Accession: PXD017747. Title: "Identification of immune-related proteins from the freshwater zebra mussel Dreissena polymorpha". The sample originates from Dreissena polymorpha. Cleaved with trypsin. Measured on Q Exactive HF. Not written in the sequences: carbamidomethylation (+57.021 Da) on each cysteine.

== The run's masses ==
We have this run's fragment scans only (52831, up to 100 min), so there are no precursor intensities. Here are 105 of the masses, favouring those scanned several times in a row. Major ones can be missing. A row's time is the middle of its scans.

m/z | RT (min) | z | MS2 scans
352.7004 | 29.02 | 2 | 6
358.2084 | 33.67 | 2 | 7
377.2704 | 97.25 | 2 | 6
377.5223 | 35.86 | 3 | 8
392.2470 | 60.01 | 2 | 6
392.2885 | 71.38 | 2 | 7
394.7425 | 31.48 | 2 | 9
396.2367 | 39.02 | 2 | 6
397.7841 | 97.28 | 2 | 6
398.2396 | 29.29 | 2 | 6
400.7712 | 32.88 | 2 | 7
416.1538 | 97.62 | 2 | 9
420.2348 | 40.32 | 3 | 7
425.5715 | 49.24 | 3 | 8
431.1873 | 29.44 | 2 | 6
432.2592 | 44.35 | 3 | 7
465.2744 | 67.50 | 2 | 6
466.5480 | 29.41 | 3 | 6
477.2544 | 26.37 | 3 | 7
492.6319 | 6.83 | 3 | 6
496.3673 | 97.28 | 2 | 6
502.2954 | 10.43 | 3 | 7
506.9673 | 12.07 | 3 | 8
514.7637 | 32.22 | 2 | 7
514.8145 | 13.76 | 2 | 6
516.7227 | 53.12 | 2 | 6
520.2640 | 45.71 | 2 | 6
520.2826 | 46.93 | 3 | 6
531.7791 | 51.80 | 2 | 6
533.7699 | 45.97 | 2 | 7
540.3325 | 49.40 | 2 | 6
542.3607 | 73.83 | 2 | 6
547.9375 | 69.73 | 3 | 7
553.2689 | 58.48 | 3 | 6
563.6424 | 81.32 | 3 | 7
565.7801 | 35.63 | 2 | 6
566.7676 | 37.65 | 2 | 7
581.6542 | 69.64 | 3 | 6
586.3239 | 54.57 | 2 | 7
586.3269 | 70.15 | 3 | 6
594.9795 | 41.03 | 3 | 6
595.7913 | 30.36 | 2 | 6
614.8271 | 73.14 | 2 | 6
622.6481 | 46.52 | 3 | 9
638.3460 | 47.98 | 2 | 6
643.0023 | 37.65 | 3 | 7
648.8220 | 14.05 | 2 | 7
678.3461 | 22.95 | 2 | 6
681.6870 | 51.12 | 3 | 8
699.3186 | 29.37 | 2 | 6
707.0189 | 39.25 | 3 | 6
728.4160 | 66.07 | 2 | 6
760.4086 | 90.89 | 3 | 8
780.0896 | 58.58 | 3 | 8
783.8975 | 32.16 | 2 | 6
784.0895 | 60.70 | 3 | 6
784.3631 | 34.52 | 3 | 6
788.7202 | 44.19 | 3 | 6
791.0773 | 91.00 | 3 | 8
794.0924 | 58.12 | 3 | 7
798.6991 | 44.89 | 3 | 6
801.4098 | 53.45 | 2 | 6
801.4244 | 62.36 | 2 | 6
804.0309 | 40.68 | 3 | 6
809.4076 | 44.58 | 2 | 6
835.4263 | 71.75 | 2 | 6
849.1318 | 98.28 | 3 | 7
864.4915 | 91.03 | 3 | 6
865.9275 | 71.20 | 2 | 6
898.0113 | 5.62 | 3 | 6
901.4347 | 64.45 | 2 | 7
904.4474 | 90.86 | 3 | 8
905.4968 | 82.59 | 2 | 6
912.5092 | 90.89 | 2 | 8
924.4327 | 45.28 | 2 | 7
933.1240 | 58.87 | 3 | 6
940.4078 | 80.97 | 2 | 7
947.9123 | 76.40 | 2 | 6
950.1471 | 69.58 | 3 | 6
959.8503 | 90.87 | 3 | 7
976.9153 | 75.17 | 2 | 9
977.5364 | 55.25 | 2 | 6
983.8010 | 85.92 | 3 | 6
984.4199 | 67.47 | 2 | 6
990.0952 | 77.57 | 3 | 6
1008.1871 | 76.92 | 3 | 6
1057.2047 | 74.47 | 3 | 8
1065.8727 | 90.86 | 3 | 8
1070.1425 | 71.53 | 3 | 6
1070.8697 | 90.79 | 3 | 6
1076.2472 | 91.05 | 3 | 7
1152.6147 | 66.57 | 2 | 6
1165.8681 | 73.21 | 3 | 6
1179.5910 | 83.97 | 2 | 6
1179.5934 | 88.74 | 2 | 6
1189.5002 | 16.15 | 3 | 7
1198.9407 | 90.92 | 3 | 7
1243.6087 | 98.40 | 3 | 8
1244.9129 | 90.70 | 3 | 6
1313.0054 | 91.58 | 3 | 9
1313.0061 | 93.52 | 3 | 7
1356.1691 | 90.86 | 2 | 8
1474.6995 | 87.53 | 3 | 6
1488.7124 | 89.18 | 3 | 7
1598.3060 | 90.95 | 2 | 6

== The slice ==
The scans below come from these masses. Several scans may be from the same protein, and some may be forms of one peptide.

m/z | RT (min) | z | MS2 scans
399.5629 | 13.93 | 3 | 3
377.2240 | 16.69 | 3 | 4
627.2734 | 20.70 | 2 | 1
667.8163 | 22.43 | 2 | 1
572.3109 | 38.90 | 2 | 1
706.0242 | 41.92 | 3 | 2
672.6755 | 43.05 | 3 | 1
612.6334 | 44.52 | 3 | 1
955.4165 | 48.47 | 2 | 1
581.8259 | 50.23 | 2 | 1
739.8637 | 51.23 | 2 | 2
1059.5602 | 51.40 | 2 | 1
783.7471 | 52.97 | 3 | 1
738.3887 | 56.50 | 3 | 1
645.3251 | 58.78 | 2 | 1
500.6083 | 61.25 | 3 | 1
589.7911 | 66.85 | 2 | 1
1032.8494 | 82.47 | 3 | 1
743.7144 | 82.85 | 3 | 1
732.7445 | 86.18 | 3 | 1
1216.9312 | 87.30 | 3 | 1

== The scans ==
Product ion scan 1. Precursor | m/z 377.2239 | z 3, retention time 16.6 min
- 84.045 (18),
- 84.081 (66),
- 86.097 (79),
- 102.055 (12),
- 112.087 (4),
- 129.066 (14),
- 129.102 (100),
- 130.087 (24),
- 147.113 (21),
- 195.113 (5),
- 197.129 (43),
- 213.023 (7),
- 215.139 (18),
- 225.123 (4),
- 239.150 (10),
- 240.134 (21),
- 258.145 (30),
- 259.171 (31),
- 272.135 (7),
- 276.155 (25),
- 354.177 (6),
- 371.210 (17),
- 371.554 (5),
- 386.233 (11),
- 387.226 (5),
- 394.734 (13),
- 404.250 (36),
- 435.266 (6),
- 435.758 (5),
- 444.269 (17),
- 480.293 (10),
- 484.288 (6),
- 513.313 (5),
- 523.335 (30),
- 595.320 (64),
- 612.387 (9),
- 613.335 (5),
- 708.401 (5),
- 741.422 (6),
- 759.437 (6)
Fragment assignments:
84.045,immonium E-H2O
84.081,immonium K-NH3
86.097,immonium L/I
102.055,a1
112.087,immonium R-NH3
129.102,y1-H2O
130.087,y1-NH3
147.113,y1
215.139,a2
225.123,b2-H2O
258.145,y2-H2O
259.171,y4^2+
272.135,internal RD
276.155,y2
387.226,y3-NH3
394.734,y6^2+
404.250,y3
435.266,y7-H2O^2+
435.758,y7-NH3^2+
444.269,y7^2+
480.293,b4-H2O
484.288,internal IVRD
513.313,internal RDIK
595.320,b5-H2O
613.335,b5
708.401,b6-H2O
Peptide candidates:
1. EIVRDIKEK (90%)

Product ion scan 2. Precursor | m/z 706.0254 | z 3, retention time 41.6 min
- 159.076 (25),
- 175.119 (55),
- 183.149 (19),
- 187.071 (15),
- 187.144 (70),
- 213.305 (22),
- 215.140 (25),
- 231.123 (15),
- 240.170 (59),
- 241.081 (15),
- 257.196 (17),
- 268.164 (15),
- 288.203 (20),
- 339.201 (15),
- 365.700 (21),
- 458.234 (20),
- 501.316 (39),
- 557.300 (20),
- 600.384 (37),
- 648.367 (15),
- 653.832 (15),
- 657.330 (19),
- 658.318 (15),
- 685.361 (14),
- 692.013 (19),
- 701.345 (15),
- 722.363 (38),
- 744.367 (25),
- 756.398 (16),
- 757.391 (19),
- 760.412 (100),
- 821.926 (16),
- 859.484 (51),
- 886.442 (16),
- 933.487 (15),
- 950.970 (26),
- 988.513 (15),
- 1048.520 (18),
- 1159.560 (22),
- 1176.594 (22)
Fragment assignments:
175.119,y1
240.170,b2-NH3
257.196,b2
288.203,y2
339.201,internal PLQ
501.316,y4
600.384,y5
760.412,y6
859.484,y7
988.513,y8
Peptide candidates:
1. KKPLQEEDCEVCVNVLR (99%)

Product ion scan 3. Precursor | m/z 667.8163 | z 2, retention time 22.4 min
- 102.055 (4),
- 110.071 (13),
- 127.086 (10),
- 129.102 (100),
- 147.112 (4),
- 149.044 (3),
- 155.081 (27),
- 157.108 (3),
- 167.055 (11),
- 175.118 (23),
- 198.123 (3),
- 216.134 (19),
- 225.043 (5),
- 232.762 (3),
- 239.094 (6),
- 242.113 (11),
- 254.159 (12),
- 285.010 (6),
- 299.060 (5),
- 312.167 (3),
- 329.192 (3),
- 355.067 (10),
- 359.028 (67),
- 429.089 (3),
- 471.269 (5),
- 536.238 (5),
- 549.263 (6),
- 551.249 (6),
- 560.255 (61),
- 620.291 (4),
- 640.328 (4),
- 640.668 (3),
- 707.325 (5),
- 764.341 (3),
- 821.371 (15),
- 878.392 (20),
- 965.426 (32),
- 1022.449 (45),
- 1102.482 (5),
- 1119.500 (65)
Fragment assignments:
127.086,internal PG-CO
155.081,internal PG
157.108,y1-H2O
175.118,y1
198.123,b2-H2O
216.134,b2
242.113,internal PGS
549.263,y4
551.249,y12-H2O^2+
560.255,y12^2+
620.291,y5
707.325,y6
764.341,y7
821.371,y8
878.392,y9
965.426,y10
1022.449,y11
1102.482,y12-NH3
1119.500,y12
Peptide candidates:
1. SKPGSGGGSAGMWR (99%)

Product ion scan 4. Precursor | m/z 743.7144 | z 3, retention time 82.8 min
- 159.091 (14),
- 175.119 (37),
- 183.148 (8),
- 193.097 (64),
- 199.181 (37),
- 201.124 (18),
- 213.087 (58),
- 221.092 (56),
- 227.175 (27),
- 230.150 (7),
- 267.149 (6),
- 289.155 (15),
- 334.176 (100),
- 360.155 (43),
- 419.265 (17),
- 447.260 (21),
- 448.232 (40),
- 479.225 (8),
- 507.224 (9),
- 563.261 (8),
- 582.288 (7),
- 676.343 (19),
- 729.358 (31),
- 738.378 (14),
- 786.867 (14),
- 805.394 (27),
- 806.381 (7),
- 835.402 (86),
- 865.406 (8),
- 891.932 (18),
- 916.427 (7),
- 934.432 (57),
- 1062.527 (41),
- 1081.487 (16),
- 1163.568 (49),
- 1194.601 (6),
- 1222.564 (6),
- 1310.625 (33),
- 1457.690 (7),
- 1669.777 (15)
Fragment assignments:
175.119,y1
193.097,a2
199.181,internal IL-CO
213.087,internal PD
221.092,b2
227.175,internal IL
230.150,internal TK
334.176,b3
360.155,internal PDF
419.265,a4
447.260,b4
448.232,y3
507.224,internal PDFF
563.261,y4
582.288,y9^2+
676.343,y5
729.358,y11^2+
786.867,y12^2+
805.394,y6
835.402,y13^2+
891.932,y14^2+
916.427,y7-H2O
934.432,y7
1062.527,y8
1163.568,y9
1310.625,y10
1457.690,y11
1669.777,y13
Peptide candidates:
1. GYILIPDFFTKEELDLCR (99%)

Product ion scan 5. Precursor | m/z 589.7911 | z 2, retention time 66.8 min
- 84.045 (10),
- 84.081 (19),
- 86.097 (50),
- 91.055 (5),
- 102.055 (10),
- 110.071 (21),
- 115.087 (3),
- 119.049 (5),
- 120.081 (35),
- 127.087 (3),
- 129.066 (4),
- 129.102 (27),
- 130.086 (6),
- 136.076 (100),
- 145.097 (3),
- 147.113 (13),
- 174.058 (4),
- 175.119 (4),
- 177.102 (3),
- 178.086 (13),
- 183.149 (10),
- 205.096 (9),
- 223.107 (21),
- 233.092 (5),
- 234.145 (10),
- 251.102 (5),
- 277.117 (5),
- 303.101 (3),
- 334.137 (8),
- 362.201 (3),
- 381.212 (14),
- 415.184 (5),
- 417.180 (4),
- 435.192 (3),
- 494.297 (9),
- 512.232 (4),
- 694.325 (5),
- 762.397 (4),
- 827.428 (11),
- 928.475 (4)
Fragment assignments:
84.045,immonium E-H2O
84.081,immonium K-NH3
86.097,immonium L/I
102.055,immonium E
120.081,immonium F
129.102,y1-H2O
130.086,y1-NH3
136.076,immonium Y
147.113,y1
177.102,internal GF-CO
205.096,internal GF
223.107,a2
233.092,b2-H2O
234.145,y2
251.102,b2
277.117,internal FE
334.137,b3-H2O
381.212,y3
494.297,y4
827.428,y7
928.475,y8
Peptide candidates:
1. YSTGFELFSK (99%)

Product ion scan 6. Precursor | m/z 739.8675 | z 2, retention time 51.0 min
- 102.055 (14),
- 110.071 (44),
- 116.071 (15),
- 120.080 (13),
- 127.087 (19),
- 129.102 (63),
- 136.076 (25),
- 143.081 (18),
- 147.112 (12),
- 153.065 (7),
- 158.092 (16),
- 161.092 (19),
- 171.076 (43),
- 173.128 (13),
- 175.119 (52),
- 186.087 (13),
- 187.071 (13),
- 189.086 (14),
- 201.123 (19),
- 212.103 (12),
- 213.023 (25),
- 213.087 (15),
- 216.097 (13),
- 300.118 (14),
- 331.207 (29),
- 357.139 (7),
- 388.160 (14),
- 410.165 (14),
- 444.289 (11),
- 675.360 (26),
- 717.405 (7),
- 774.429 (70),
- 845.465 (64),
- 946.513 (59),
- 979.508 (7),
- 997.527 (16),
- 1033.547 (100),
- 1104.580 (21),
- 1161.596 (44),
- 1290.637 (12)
Fragment assignments:
102.055,immonium E
158.092,y1-NH3
161.092,a2
171.076,b2-H2O
175.119,y1
187.071,internal EG
189.086,b2
216.097,internal GAS
300.118,b3-H2O
331.207,y3
357.139,b4-H2O
444.289,y4
717.405,y6
774.429,y7
845.465,y8
946.513,y9
1033.547,y10
1104.580,y11
1161.596,y12
1290.637,y13
Peptide candidates:
1. STEGASTAGCLLGVR (99%)

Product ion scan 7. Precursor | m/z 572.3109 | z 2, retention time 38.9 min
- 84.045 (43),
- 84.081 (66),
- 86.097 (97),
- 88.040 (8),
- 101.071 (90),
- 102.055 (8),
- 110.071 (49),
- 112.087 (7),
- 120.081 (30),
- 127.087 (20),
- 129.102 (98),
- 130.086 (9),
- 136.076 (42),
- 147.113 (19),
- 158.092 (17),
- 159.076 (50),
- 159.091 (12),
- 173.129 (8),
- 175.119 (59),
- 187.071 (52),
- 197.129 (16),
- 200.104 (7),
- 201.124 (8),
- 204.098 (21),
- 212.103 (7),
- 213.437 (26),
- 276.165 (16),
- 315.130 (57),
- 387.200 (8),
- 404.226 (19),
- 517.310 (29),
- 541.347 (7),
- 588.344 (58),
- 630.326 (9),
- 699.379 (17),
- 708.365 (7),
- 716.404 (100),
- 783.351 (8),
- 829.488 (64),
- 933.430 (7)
Fragment assignments:
84.045,immonium Q-NH3
86.097,immonium L/I
88.040,a1
101.071,immonium Q
112.087,immonium R-NH3
158.092,y1-NH3
159.076,a2
175.119,y1
187.071,b2
200.104,internal AQ
276.165,y2
315.130,b3
387.200,y3-NH3
404.226,y3
517.310,y4
588.344,y5
699.379,y6-NH3
716.404,y6
829.488,y7
Peptide candidates:
1. DAQIQALQTR (99%)

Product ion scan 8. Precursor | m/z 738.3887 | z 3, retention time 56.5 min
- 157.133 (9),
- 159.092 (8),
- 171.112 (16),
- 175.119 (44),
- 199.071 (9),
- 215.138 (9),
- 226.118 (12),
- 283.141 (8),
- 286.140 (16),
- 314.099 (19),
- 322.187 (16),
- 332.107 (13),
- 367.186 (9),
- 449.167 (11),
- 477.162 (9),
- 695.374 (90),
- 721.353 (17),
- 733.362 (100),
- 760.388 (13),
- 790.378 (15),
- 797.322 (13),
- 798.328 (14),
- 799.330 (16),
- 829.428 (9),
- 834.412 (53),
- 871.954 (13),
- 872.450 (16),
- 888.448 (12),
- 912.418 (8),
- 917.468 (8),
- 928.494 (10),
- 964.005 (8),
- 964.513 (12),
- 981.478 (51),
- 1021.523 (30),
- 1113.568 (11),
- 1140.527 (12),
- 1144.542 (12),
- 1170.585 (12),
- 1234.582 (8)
Fragment assignments:
171.112,b2
175.119,y1
286.140,b3
871.954,y14^2+
872.450,y14^2+ M+1
917.468,y7
928.494,y15^2+
964.005,y16^2+
964.513,y16^2+ M+1
1021.523,y17^2+
Peptide candidates:
1. AVDALAERVQELELQKEDR picked at isotope +1 (90%)

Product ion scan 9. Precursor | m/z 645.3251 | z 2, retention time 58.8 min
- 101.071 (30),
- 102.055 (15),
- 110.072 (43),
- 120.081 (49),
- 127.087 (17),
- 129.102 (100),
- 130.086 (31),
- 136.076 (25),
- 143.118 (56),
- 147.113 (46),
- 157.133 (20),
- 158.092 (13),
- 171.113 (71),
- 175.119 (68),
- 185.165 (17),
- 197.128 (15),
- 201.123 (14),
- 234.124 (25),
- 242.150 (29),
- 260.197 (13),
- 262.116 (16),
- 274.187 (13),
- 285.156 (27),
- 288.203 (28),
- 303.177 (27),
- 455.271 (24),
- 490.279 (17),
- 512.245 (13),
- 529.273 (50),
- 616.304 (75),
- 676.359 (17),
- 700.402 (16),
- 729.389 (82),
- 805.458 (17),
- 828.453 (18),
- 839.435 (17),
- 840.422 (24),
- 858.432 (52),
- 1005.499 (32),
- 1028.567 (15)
Fragment assignments:
101.071,immonium Q
102.055,immonium E
120.081,immonium F
143.118,a2
158.092,y1-NH3
171.113,b2
175.119,y1
201.123,internal LS
234.124,internal NF-CO
262.116,internal NF
285.156,b3
303.177,y2
512.245,y4-NH3
529.273,y4
616.304,y5
729.389,y6
840.422,b8-H2O
858.432,b8
1005.499,y8
Peptide candidates:
1. GLNFELSPEQR (99%)

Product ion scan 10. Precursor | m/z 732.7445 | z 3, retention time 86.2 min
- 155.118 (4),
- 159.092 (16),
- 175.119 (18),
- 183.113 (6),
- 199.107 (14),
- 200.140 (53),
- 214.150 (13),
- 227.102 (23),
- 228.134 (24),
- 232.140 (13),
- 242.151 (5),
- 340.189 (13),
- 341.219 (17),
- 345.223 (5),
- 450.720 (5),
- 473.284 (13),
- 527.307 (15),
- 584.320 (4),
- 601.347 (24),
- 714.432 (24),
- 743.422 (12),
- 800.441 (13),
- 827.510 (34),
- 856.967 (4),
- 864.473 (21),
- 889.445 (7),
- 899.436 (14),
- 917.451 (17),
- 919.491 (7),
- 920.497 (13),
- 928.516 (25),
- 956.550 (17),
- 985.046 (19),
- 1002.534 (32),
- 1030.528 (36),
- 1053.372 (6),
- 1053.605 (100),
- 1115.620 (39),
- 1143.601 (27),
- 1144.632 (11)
Fragment assignments: none made
Peptide candidates: no peptide assigned

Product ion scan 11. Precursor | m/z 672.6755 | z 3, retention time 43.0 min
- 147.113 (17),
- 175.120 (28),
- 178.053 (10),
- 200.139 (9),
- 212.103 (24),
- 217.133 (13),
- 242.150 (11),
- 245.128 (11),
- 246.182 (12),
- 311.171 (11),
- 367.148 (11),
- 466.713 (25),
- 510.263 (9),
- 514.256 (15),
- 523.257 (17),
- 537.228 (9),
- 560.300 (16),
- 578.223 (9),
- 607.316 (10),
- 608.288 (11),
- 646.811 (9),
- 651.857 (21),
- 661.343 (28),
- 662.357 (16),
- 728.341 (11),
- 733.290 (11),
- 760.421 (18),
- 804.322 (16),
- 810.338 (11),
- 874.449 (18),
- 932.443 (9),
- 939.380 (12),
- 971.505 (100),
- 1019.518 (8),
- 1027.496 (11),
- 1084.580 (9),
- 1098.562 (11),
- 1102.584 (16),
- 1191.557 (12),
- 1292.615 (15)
Fragment assignments:
175.120,y1
200.139,internal AK
212.103,internal PN
311.171,internal PNV
367.148,b6^2+
466.713,b8^2+
514.256,b9-H2O^2+
523.257,b9^2+
560.300,y4
578.223,b5-H2O
661.343,y5
733.290,b6
760.421,y6
804.322,b7
874.449,y7
971.505,y8
1027.496,b9-H2O
1084.580,y9
Peptide candidates:
1. [Acetyl]-ADHTEHAKIPNVTWAQR (99%)

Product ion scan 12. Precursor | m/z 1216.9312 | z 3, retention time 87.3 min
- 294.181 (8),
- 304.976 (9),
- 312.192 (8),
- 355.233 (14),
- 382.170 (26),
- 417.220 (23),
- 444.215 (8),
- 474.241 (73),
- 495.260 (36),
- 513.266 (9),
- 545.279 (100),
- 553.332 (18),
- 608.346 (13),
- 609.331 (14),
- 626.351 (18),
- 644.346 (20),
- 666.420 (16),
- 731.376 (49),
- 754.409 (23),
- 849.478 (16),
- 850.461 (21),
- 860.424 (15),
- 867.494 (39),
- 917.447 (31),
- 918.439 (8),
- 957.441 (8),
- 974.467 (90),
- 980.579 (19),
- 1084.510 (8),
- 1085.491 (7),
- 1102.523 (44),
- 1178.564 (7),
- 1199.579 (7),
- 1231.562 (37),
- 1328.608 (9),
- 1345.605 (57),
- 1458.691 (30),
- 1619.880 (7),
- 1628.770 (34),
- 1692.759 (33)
Fragment assignments:
294.181,internal PTL-H2O
312.192,internal PTL
355.233,internal LLQ
382.170,b4-H2O
417.220,y4
474.241,y5
495.260,b5-H2O
513.266,b5
545.279,y6
553.332,internal PTLLQ
608.346,b6-H2O
626.351,b6
644.346,y7
666.420,internal PTLLQL
731.376,y8
754.409,b7
849.478,b8-H2O
850.461,b8-NH3
860.424,y9
867.494,b8
917.447,y10
957.441,y11-NH3
974.467,y11
980.579,b9
1084.510,y12-H2O
1085.491,y12-NH3
1102.523,y12
1231.562,y13
1345.605,y14
1458.691,y15
1628.770,y17-CH4SO
1692.759,y17
Peptide candidates:
1. SNPTLLQLISQNQEQFISM[Oxidation]LNEQGGESVAGGQGR picked at isotope +2 (75%)
2. SNPTLLQLISQN[Deamidated]QEQFISM[Oxidation]LNEQGGESVAGGQGR picked at isotope +1 (10%)
The 1 Da shift has two readings: isotope or deamidation.

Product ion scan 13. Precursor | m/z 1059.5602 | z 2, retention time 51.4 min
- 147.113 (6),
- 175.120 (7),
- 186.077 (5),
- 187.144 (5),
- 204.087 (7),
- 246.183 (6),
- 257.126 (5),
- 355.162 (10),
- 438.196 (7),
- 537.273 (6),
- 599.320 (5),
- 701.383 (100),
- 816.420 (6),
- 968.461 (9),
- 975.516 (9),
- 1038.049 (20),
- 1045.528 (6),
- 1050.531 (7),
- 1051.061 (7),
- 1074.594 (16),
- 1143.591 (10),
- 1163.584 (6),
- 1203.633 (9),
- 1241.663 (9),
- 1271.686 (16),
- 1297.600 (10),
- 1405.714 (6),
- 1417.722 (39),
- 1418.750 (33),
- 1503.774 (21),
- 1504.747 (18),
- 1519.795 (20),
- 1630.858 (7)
Fragment assignments:
147.113,y1
187.144,a2
246.183,y2
257.126,internal QQ
355.162,internal PEQ
599.320,b5
701.383,y6
816.420,y7
975.516,b8
1051.061,precursor-NH3^2+
1074.594,b9
1143.591,y10
1203.633,b10
1271.686,y11
1417.722,b12
1418.750,y12
1519.795,y13
1630.858,y14-NH3
Peptide candidates:
1. TLQQQTFKVEVDPEQTVK (99%)

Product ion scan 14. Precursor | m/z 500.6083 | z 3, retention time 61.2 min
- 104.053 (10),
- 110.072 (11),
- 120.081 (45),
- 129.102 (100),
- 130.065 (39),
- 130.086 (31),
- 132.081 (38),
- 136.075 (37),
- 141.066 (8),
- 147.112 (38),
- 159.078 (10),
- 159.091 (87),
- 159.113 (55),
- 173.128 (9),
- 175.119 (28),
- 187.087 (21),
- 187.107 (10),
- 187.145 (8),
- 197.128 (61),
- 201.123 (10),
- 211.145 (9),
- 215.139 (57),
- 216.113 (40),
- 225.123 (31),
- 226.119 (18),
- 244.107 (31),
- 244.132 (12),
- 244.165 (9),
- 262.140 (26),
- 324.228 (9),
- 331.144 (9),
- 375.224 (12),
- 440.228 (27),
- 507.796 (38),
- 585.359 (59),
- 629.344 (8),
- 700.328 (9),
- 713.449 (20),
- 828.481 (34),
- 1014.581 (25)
Fragment assignments:
129.102,y1-H2O
130.086,y1-NH3
147.112,y1
159.091,immonium W
159.113,internal SV-CO
187.107,internal SV
211.145,internal PL
215.139,a2
216.113,internal GW-CO
225.123,b2-H2O
244.107,internal GW
244.132,y2-H2O
262.140,y2
324.228,internal PLL
375.224,y3
507.796,y9^2+
585.359,y5
629.344,y11^2+
713.449,y6
828.481,y7
1014.581,y9
Peptide candidates:
1. ELGWSVDKPLLDK (99%)

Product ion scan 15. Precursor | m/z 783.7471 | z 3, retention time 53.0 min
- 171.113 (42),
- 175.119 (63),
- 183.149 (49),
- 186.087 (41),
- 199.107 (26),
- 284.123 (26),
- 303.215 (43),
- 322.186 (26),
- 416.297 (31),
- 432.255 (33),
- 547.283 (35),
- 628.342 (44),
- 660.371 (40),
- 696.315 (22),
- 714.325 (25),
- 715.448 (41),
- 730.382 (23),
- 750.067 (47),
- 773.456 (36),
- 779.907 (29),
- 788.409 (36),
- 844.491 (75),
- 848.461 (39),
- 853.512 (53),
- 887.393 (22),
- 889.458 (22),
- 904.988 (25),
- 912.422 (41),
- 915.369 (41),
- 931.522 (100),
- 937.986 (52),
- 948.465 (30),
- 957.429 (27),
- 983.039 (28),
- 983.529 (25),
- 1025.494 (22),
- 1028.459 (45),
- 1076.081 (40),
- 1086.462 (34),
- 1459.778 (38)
Fragment assignments:
171.113,a2
199.107,b2
284.123,internal PGE
416.297,y3
715.448,y6
730.382,y12^2+
750.067,y20^3+
844.491,y7
848.461,y14^2+
904.988,y15^2+
983.039,y17^2+
1076.081,y19^2+
1459.778,y12
Peptide candidates:
1. TPGEGVIHVTQEEKEAIDRLK (90%)

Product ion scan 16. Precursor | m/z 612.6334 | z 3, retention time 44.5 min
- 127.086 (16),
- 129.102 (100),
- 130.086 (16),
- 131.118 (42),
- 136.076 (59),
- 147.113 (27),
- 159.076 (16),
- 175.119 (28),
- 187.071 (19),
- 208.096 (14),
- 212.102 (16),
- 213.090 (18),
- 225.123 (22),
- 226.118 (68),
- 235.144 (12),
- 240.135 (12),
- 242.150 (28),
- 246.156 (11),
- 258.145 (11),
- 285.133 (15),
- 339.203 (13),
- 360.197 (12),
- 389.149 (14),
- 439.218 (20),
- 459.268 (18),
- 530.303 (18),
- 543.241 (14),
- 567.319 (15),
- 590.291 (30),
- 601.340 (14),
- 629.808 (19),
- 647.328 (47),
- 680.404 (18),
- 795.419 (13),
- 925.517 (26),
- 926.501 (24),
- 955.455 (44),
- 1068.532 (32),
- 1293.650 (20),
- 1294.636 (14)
Fragment assignments:
129.102,y1-H2O
130.086,y1-NH3
136.076,immonium Y
147.113,y1
159.076,internal DA-CO
187.071,internal DA
225.123,b2-NH3
226.118,internal PQ
242.150,b2
258.145,y2-H2O
339.203,internal PQI
389.149,internal ICD
439.218,y3
543.241,b5
567.319,y4
590.291,y9-NH3^2+
647.328,y10^2+
680.404,y5
795.419,y6
955.455,y7
1068.532,y8
1293.650,y10
Peptide candidates:
1. LQDADPQICDLKYEK (99%)

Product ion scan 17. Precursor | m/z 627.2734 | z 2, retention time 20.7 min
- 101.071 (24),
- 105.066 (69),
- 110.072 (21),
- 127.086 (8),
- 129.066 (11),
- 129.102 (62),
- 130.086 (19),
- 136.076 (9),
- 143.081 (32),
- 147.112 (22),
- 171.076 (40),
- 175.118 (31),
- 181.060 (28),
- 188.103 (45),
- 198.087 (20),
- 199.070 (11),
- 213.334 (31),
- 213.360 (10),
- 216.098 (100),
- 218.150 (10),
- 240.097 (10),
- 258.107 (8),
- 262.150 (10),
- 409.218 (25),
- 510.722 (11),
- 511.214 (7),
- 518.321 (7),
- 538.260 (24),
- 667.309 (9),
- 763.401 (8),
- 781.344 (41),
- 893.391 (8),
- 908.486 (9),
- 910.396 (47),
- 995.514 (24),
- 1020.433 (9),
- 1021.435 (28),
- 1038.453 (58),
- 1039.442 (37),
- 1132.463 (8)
Fragment assignments:
101.071,immonium Q
175.118,y1
188.103,a2
198.087,b2-H2O
199.070,b2-NH3
216.098,b2
240.097,internal QE-H2O
258.107,internal QE
262.150,y2
409.218,y3
510.722,y8-H2O^2+
511.214,y8-NH3^2+
538.260,y4
667.309,y5
781.344,y6
910.396,y7
1020.433,y8-H2O
1021.435,y8-NH3
1038.453,y8
Peptide candidates:
1. SQQENEEFSR (99%)

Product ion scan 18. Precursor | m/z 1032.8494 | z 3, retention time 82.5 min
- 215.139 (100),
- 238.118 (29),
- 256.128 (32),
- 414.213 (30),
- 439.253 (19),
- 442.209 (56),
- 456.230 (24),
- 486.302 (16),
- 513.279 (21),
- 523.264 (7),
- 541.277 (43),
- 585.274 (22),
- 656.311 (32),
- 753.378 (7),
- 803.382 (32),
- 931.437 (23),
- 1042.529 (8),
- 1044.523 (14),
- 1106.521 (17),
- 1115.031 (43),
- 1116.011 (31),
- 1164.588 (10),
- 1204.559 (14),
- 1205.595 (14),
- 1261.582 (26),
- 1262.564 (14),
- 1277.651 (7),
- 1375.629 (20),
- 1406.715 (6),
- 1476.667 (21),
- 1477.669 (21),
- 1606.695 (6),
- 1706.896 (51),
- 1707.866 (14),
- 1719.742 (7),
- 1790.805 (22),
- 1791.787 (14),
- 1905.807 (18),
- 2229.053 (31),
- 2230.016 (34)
Fragment assignments:
215.139,b2
238.118,internal PSA-H2O
256.128,internal PSA
439.253,internal PLLD
442.209,internal PSAW
456.230,y4
541.277,internal PSAWV
585.274,y5
656.311,y6
803.382,y7
931.437,y8
1044.523,y9
1106.521,y20-NH3^2+
1115.031,y20^2+
1204.559,y10
1261.582,y11
1375.629,y12
1476.667,y13
1477.669,y13 M+1
1719.742,y15
1790.805,y16
1905.807,y17
2229.053,y20
Peptide candidates:
1. TLIPSAWVPLLDANETNGCLQFAESGHR (99%)

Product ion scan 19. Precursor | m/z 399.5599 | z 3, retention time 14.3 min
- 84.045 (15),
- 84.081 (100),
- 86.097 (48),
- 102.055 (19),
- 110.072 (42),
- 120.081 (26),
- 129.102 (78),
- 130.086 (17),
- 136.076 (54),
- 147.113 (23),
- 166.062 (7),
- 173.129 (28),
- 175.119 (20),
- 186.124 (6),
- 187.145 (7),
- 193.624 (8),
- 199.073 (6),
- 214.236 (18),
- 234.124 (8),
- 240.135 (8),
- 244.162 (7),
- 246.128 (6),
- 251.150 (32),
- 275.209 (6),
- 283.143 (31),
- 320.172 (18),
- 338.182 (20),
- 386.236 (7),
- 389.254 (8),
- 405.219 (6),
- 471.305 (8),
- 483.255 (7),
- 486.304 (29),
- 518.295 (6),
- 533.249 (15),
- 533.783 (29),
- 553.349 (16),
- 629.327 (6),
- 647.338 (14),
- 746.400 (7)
Fragment assignments:
84.045,immonium E-H2O
84.081,immonium K-NH3
86.097,immonium L/I
102.055,immonium E
110.072,immonium H
129.102,y1-H2O
130.086,y1-NH3
147.113,y1
193.624,y3-NH3^2+
251.150,b2
275.209,y2
320.172,b3-H2O
338.182,b3
386.236,y3-NH3
518.295,y4
533.783,y9-NH3^2+
629.327,y5-H2O
647.338,y5
746.400,y6
Peptide candidates:
1. LHSIVEDQKK (99%)

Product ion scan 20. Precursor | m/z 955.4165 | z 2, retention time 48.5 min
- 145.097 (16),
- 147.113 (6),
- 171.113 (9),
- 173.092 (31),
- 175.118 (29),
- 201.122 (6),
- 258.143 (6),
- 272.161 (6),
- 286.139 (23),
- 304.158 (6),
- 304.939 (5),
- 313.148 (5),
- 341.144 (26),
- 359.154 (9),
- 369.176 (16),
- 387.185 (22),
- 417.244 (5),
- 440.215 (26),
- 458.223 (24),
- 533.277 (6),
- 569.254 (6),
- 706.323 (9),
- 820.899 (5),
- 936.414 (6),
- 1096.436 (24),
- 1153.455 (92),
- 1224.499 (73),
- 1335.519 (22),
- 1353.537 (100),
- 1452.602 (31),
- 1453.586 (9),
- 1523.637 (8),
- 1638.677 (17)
Fragment assignments:
145.097,a2
171.113,internal AV
173.092,b2
175.118,y1
272.161,b3
286.139,internal AVD
304.158,y2
369.176,b4-H2O
387.185,b4
417.244,y3
440.215,b5-H2O
458.223,b5
706.323,y5
936.414,y7
1096.436,y8
1153.455,y9
1224.499,y10
1335.519,y11-H2O
1353.537,y11
1452.602,y12
1523.637,y13
1638.677,y14
Peptide candidates:
1. TAVDAVEAGCTECELER (99%)

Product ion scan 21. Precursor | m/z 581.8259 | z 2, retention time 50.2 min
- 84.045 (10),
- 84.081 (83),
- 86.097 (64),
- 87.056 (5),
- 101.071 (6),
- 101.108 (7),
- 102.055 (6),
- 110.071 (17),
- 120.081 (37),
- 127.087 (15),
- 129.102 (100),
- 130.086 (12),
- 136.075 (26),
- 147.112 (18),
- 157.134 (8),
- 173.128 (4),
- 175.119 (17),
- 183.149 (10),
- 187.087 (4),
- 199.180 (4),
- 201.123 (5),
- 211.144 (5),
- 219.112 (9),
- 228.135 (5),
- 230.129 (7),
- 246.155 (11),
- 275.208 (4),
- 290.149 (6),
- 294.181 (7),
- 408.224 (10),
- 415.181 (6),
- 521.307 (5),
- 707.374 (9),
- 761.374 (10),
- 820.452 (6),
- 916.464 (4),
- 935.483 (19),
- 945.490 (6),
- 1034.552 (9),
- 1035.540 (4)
Fragment assignments:
84.045,immonium E-H2O
84.081,immonium K-NH3
86.097,immonium L/I
87.056,immonium N
101.108,a1
102.055,immonium E
120.081,immonium F
129.102,y1-H2O
130.086,y1-NH3
147.112,y1
211.144,b2-NH3
294.181,y2
408.224,y3
415.181,internal DLGE
521.307,y4
707.374,y6
820.452,y7
935.483,y8
1034.552,y9
Peptide candidates:
1. KVDLGEINFK (99%)

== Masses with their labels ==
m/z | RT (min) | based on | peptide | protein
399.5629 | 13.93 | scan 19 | LHSIVEDQKK | Uncharacterized protein (A0A9D4JF71)
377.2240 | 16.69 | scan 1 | EIVRDIKEK | Actin (A0A9D4QYS5)
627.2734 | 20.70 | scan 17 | SQQENEEFSR | Stathmin (A0A9D4KZB6)
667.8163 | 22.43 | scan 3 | SKPGSGGGSAGMWR | Protein transport protein Sec61 subunit beta (A0A9D4BLM1)
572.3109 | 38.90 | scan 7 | DAQIQALQTR | Stathmin (A0A9D4KZB6)
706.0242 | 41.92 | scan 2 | KKPLQEEDCEVCVNVLR | Mesencephalic astrocyte-derived neurotrophic factor homolog (A0A9D4MNK8)
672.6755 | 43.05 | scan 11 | [Acetyl]-ADHTEHAKIPNVTWAQR | CS domain-containing protein (A0A9D4HGT2)
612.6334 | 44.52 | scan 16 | LQDADPQICDLKYEK | Mesencephalic astrocyte-derived neurotrophic factor homolog (A0A9D4MNK8)
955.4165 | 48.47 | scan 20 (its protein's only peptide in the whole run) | TAVDAVEAGCTECELER | N(4)-(beta-N-acetylglucosaminyl)-L-asparaginase (A0A9D4KNX2) (rests on one peptide)
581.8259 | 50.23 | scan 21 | KVDLGEINFK | Mesencephalic astrocyte-derived neurotrophic factor homolog (A0A9D4MNK8)
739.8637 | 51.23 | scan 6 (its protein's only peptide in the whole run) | STEGASTAGCLLGVR | VPS10 domain-containing protein (A0A9D4NB26) (rests on one peptide)
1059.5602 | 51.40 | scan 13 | TLQQQTFKVEVDPEQTVK | UV excision repair protein RAD23 (A0A9D4BJI7)
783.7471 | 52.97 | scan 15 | TPGEGVIHVTQEEKEAIDRLK | UV excision repair protein RAD23 (A0A9D4BJI7)
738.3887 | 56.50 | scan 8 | AVDALAERVQELELQKEDR picked at isotope +1 | K Homology domain-containing protein (A0A9D4H8G3)
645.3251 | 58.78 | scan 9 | GLNFELSPEQR | Medium-chain specific acyl-CoA dehydrogenase, mitochondrial (A0A9D4IKW3)
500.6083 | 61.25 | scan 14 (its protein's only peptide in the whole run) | ELGWSVDKPLLDK | 26S proteasome regulatory subunit Rpn7 N-terminal domain-containing protein (A0A9D4GH60) (rests on one peptide)
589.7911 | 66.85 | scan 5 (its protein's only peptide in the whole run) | YSTGFELFSK | Glutathione peroxidase (A0A9D4CBN2) (rests on one peptide)
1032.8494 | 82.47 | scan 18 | TLIPSAWVPLLDANETNGCLQFAESGHR | Phytanoyl-CoA dioxygenase (A0A9D4QY18)
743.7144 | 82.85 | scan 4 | GYILIPDFFTKEELDLCR | Phytanoyl-CoA dioxygenase (A0A9D4QY18)
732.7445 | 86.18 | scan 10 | not assigned | -
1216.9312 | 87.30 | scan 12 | SNPTLLQLISQNQEQFISM[Oxidation]LNEQGGESVAGGQGR picked at isotope +2 (uncertain) | UV excision repair protein RAD23 (A0A9D4BJI7)

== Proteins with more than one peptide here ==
- Scans 2, 16 and 21: 3 peptides of Mesencephalic astrocyte-derived neurotrophic factor homolog (DPMN_004464, A0A9D4MNK8). These scans cover residues 23-39 and 109-133 of its 187 residues.
- Scans 4 and 18: 2 peptides of Phytanoyl-CoA dioxygenase (DPMN_090115, A0A9D4QY18). These scans cover residues 47-64 and 178-205 of its 235 residues.
- Scans 7 and 17: 2 peptides of Stathmin (DPMN_091317, A0A9D4KZB6). These scans cover residues 119-128 and 146-155 of its 206 residues.
- Scans 12, 13 and 15: 3 peptides of UV excision repair protein RAD23 (DPMN_084729, A0A9D4BJI7). These scans cover residues 7-24 and 313-367 of its 404 residues.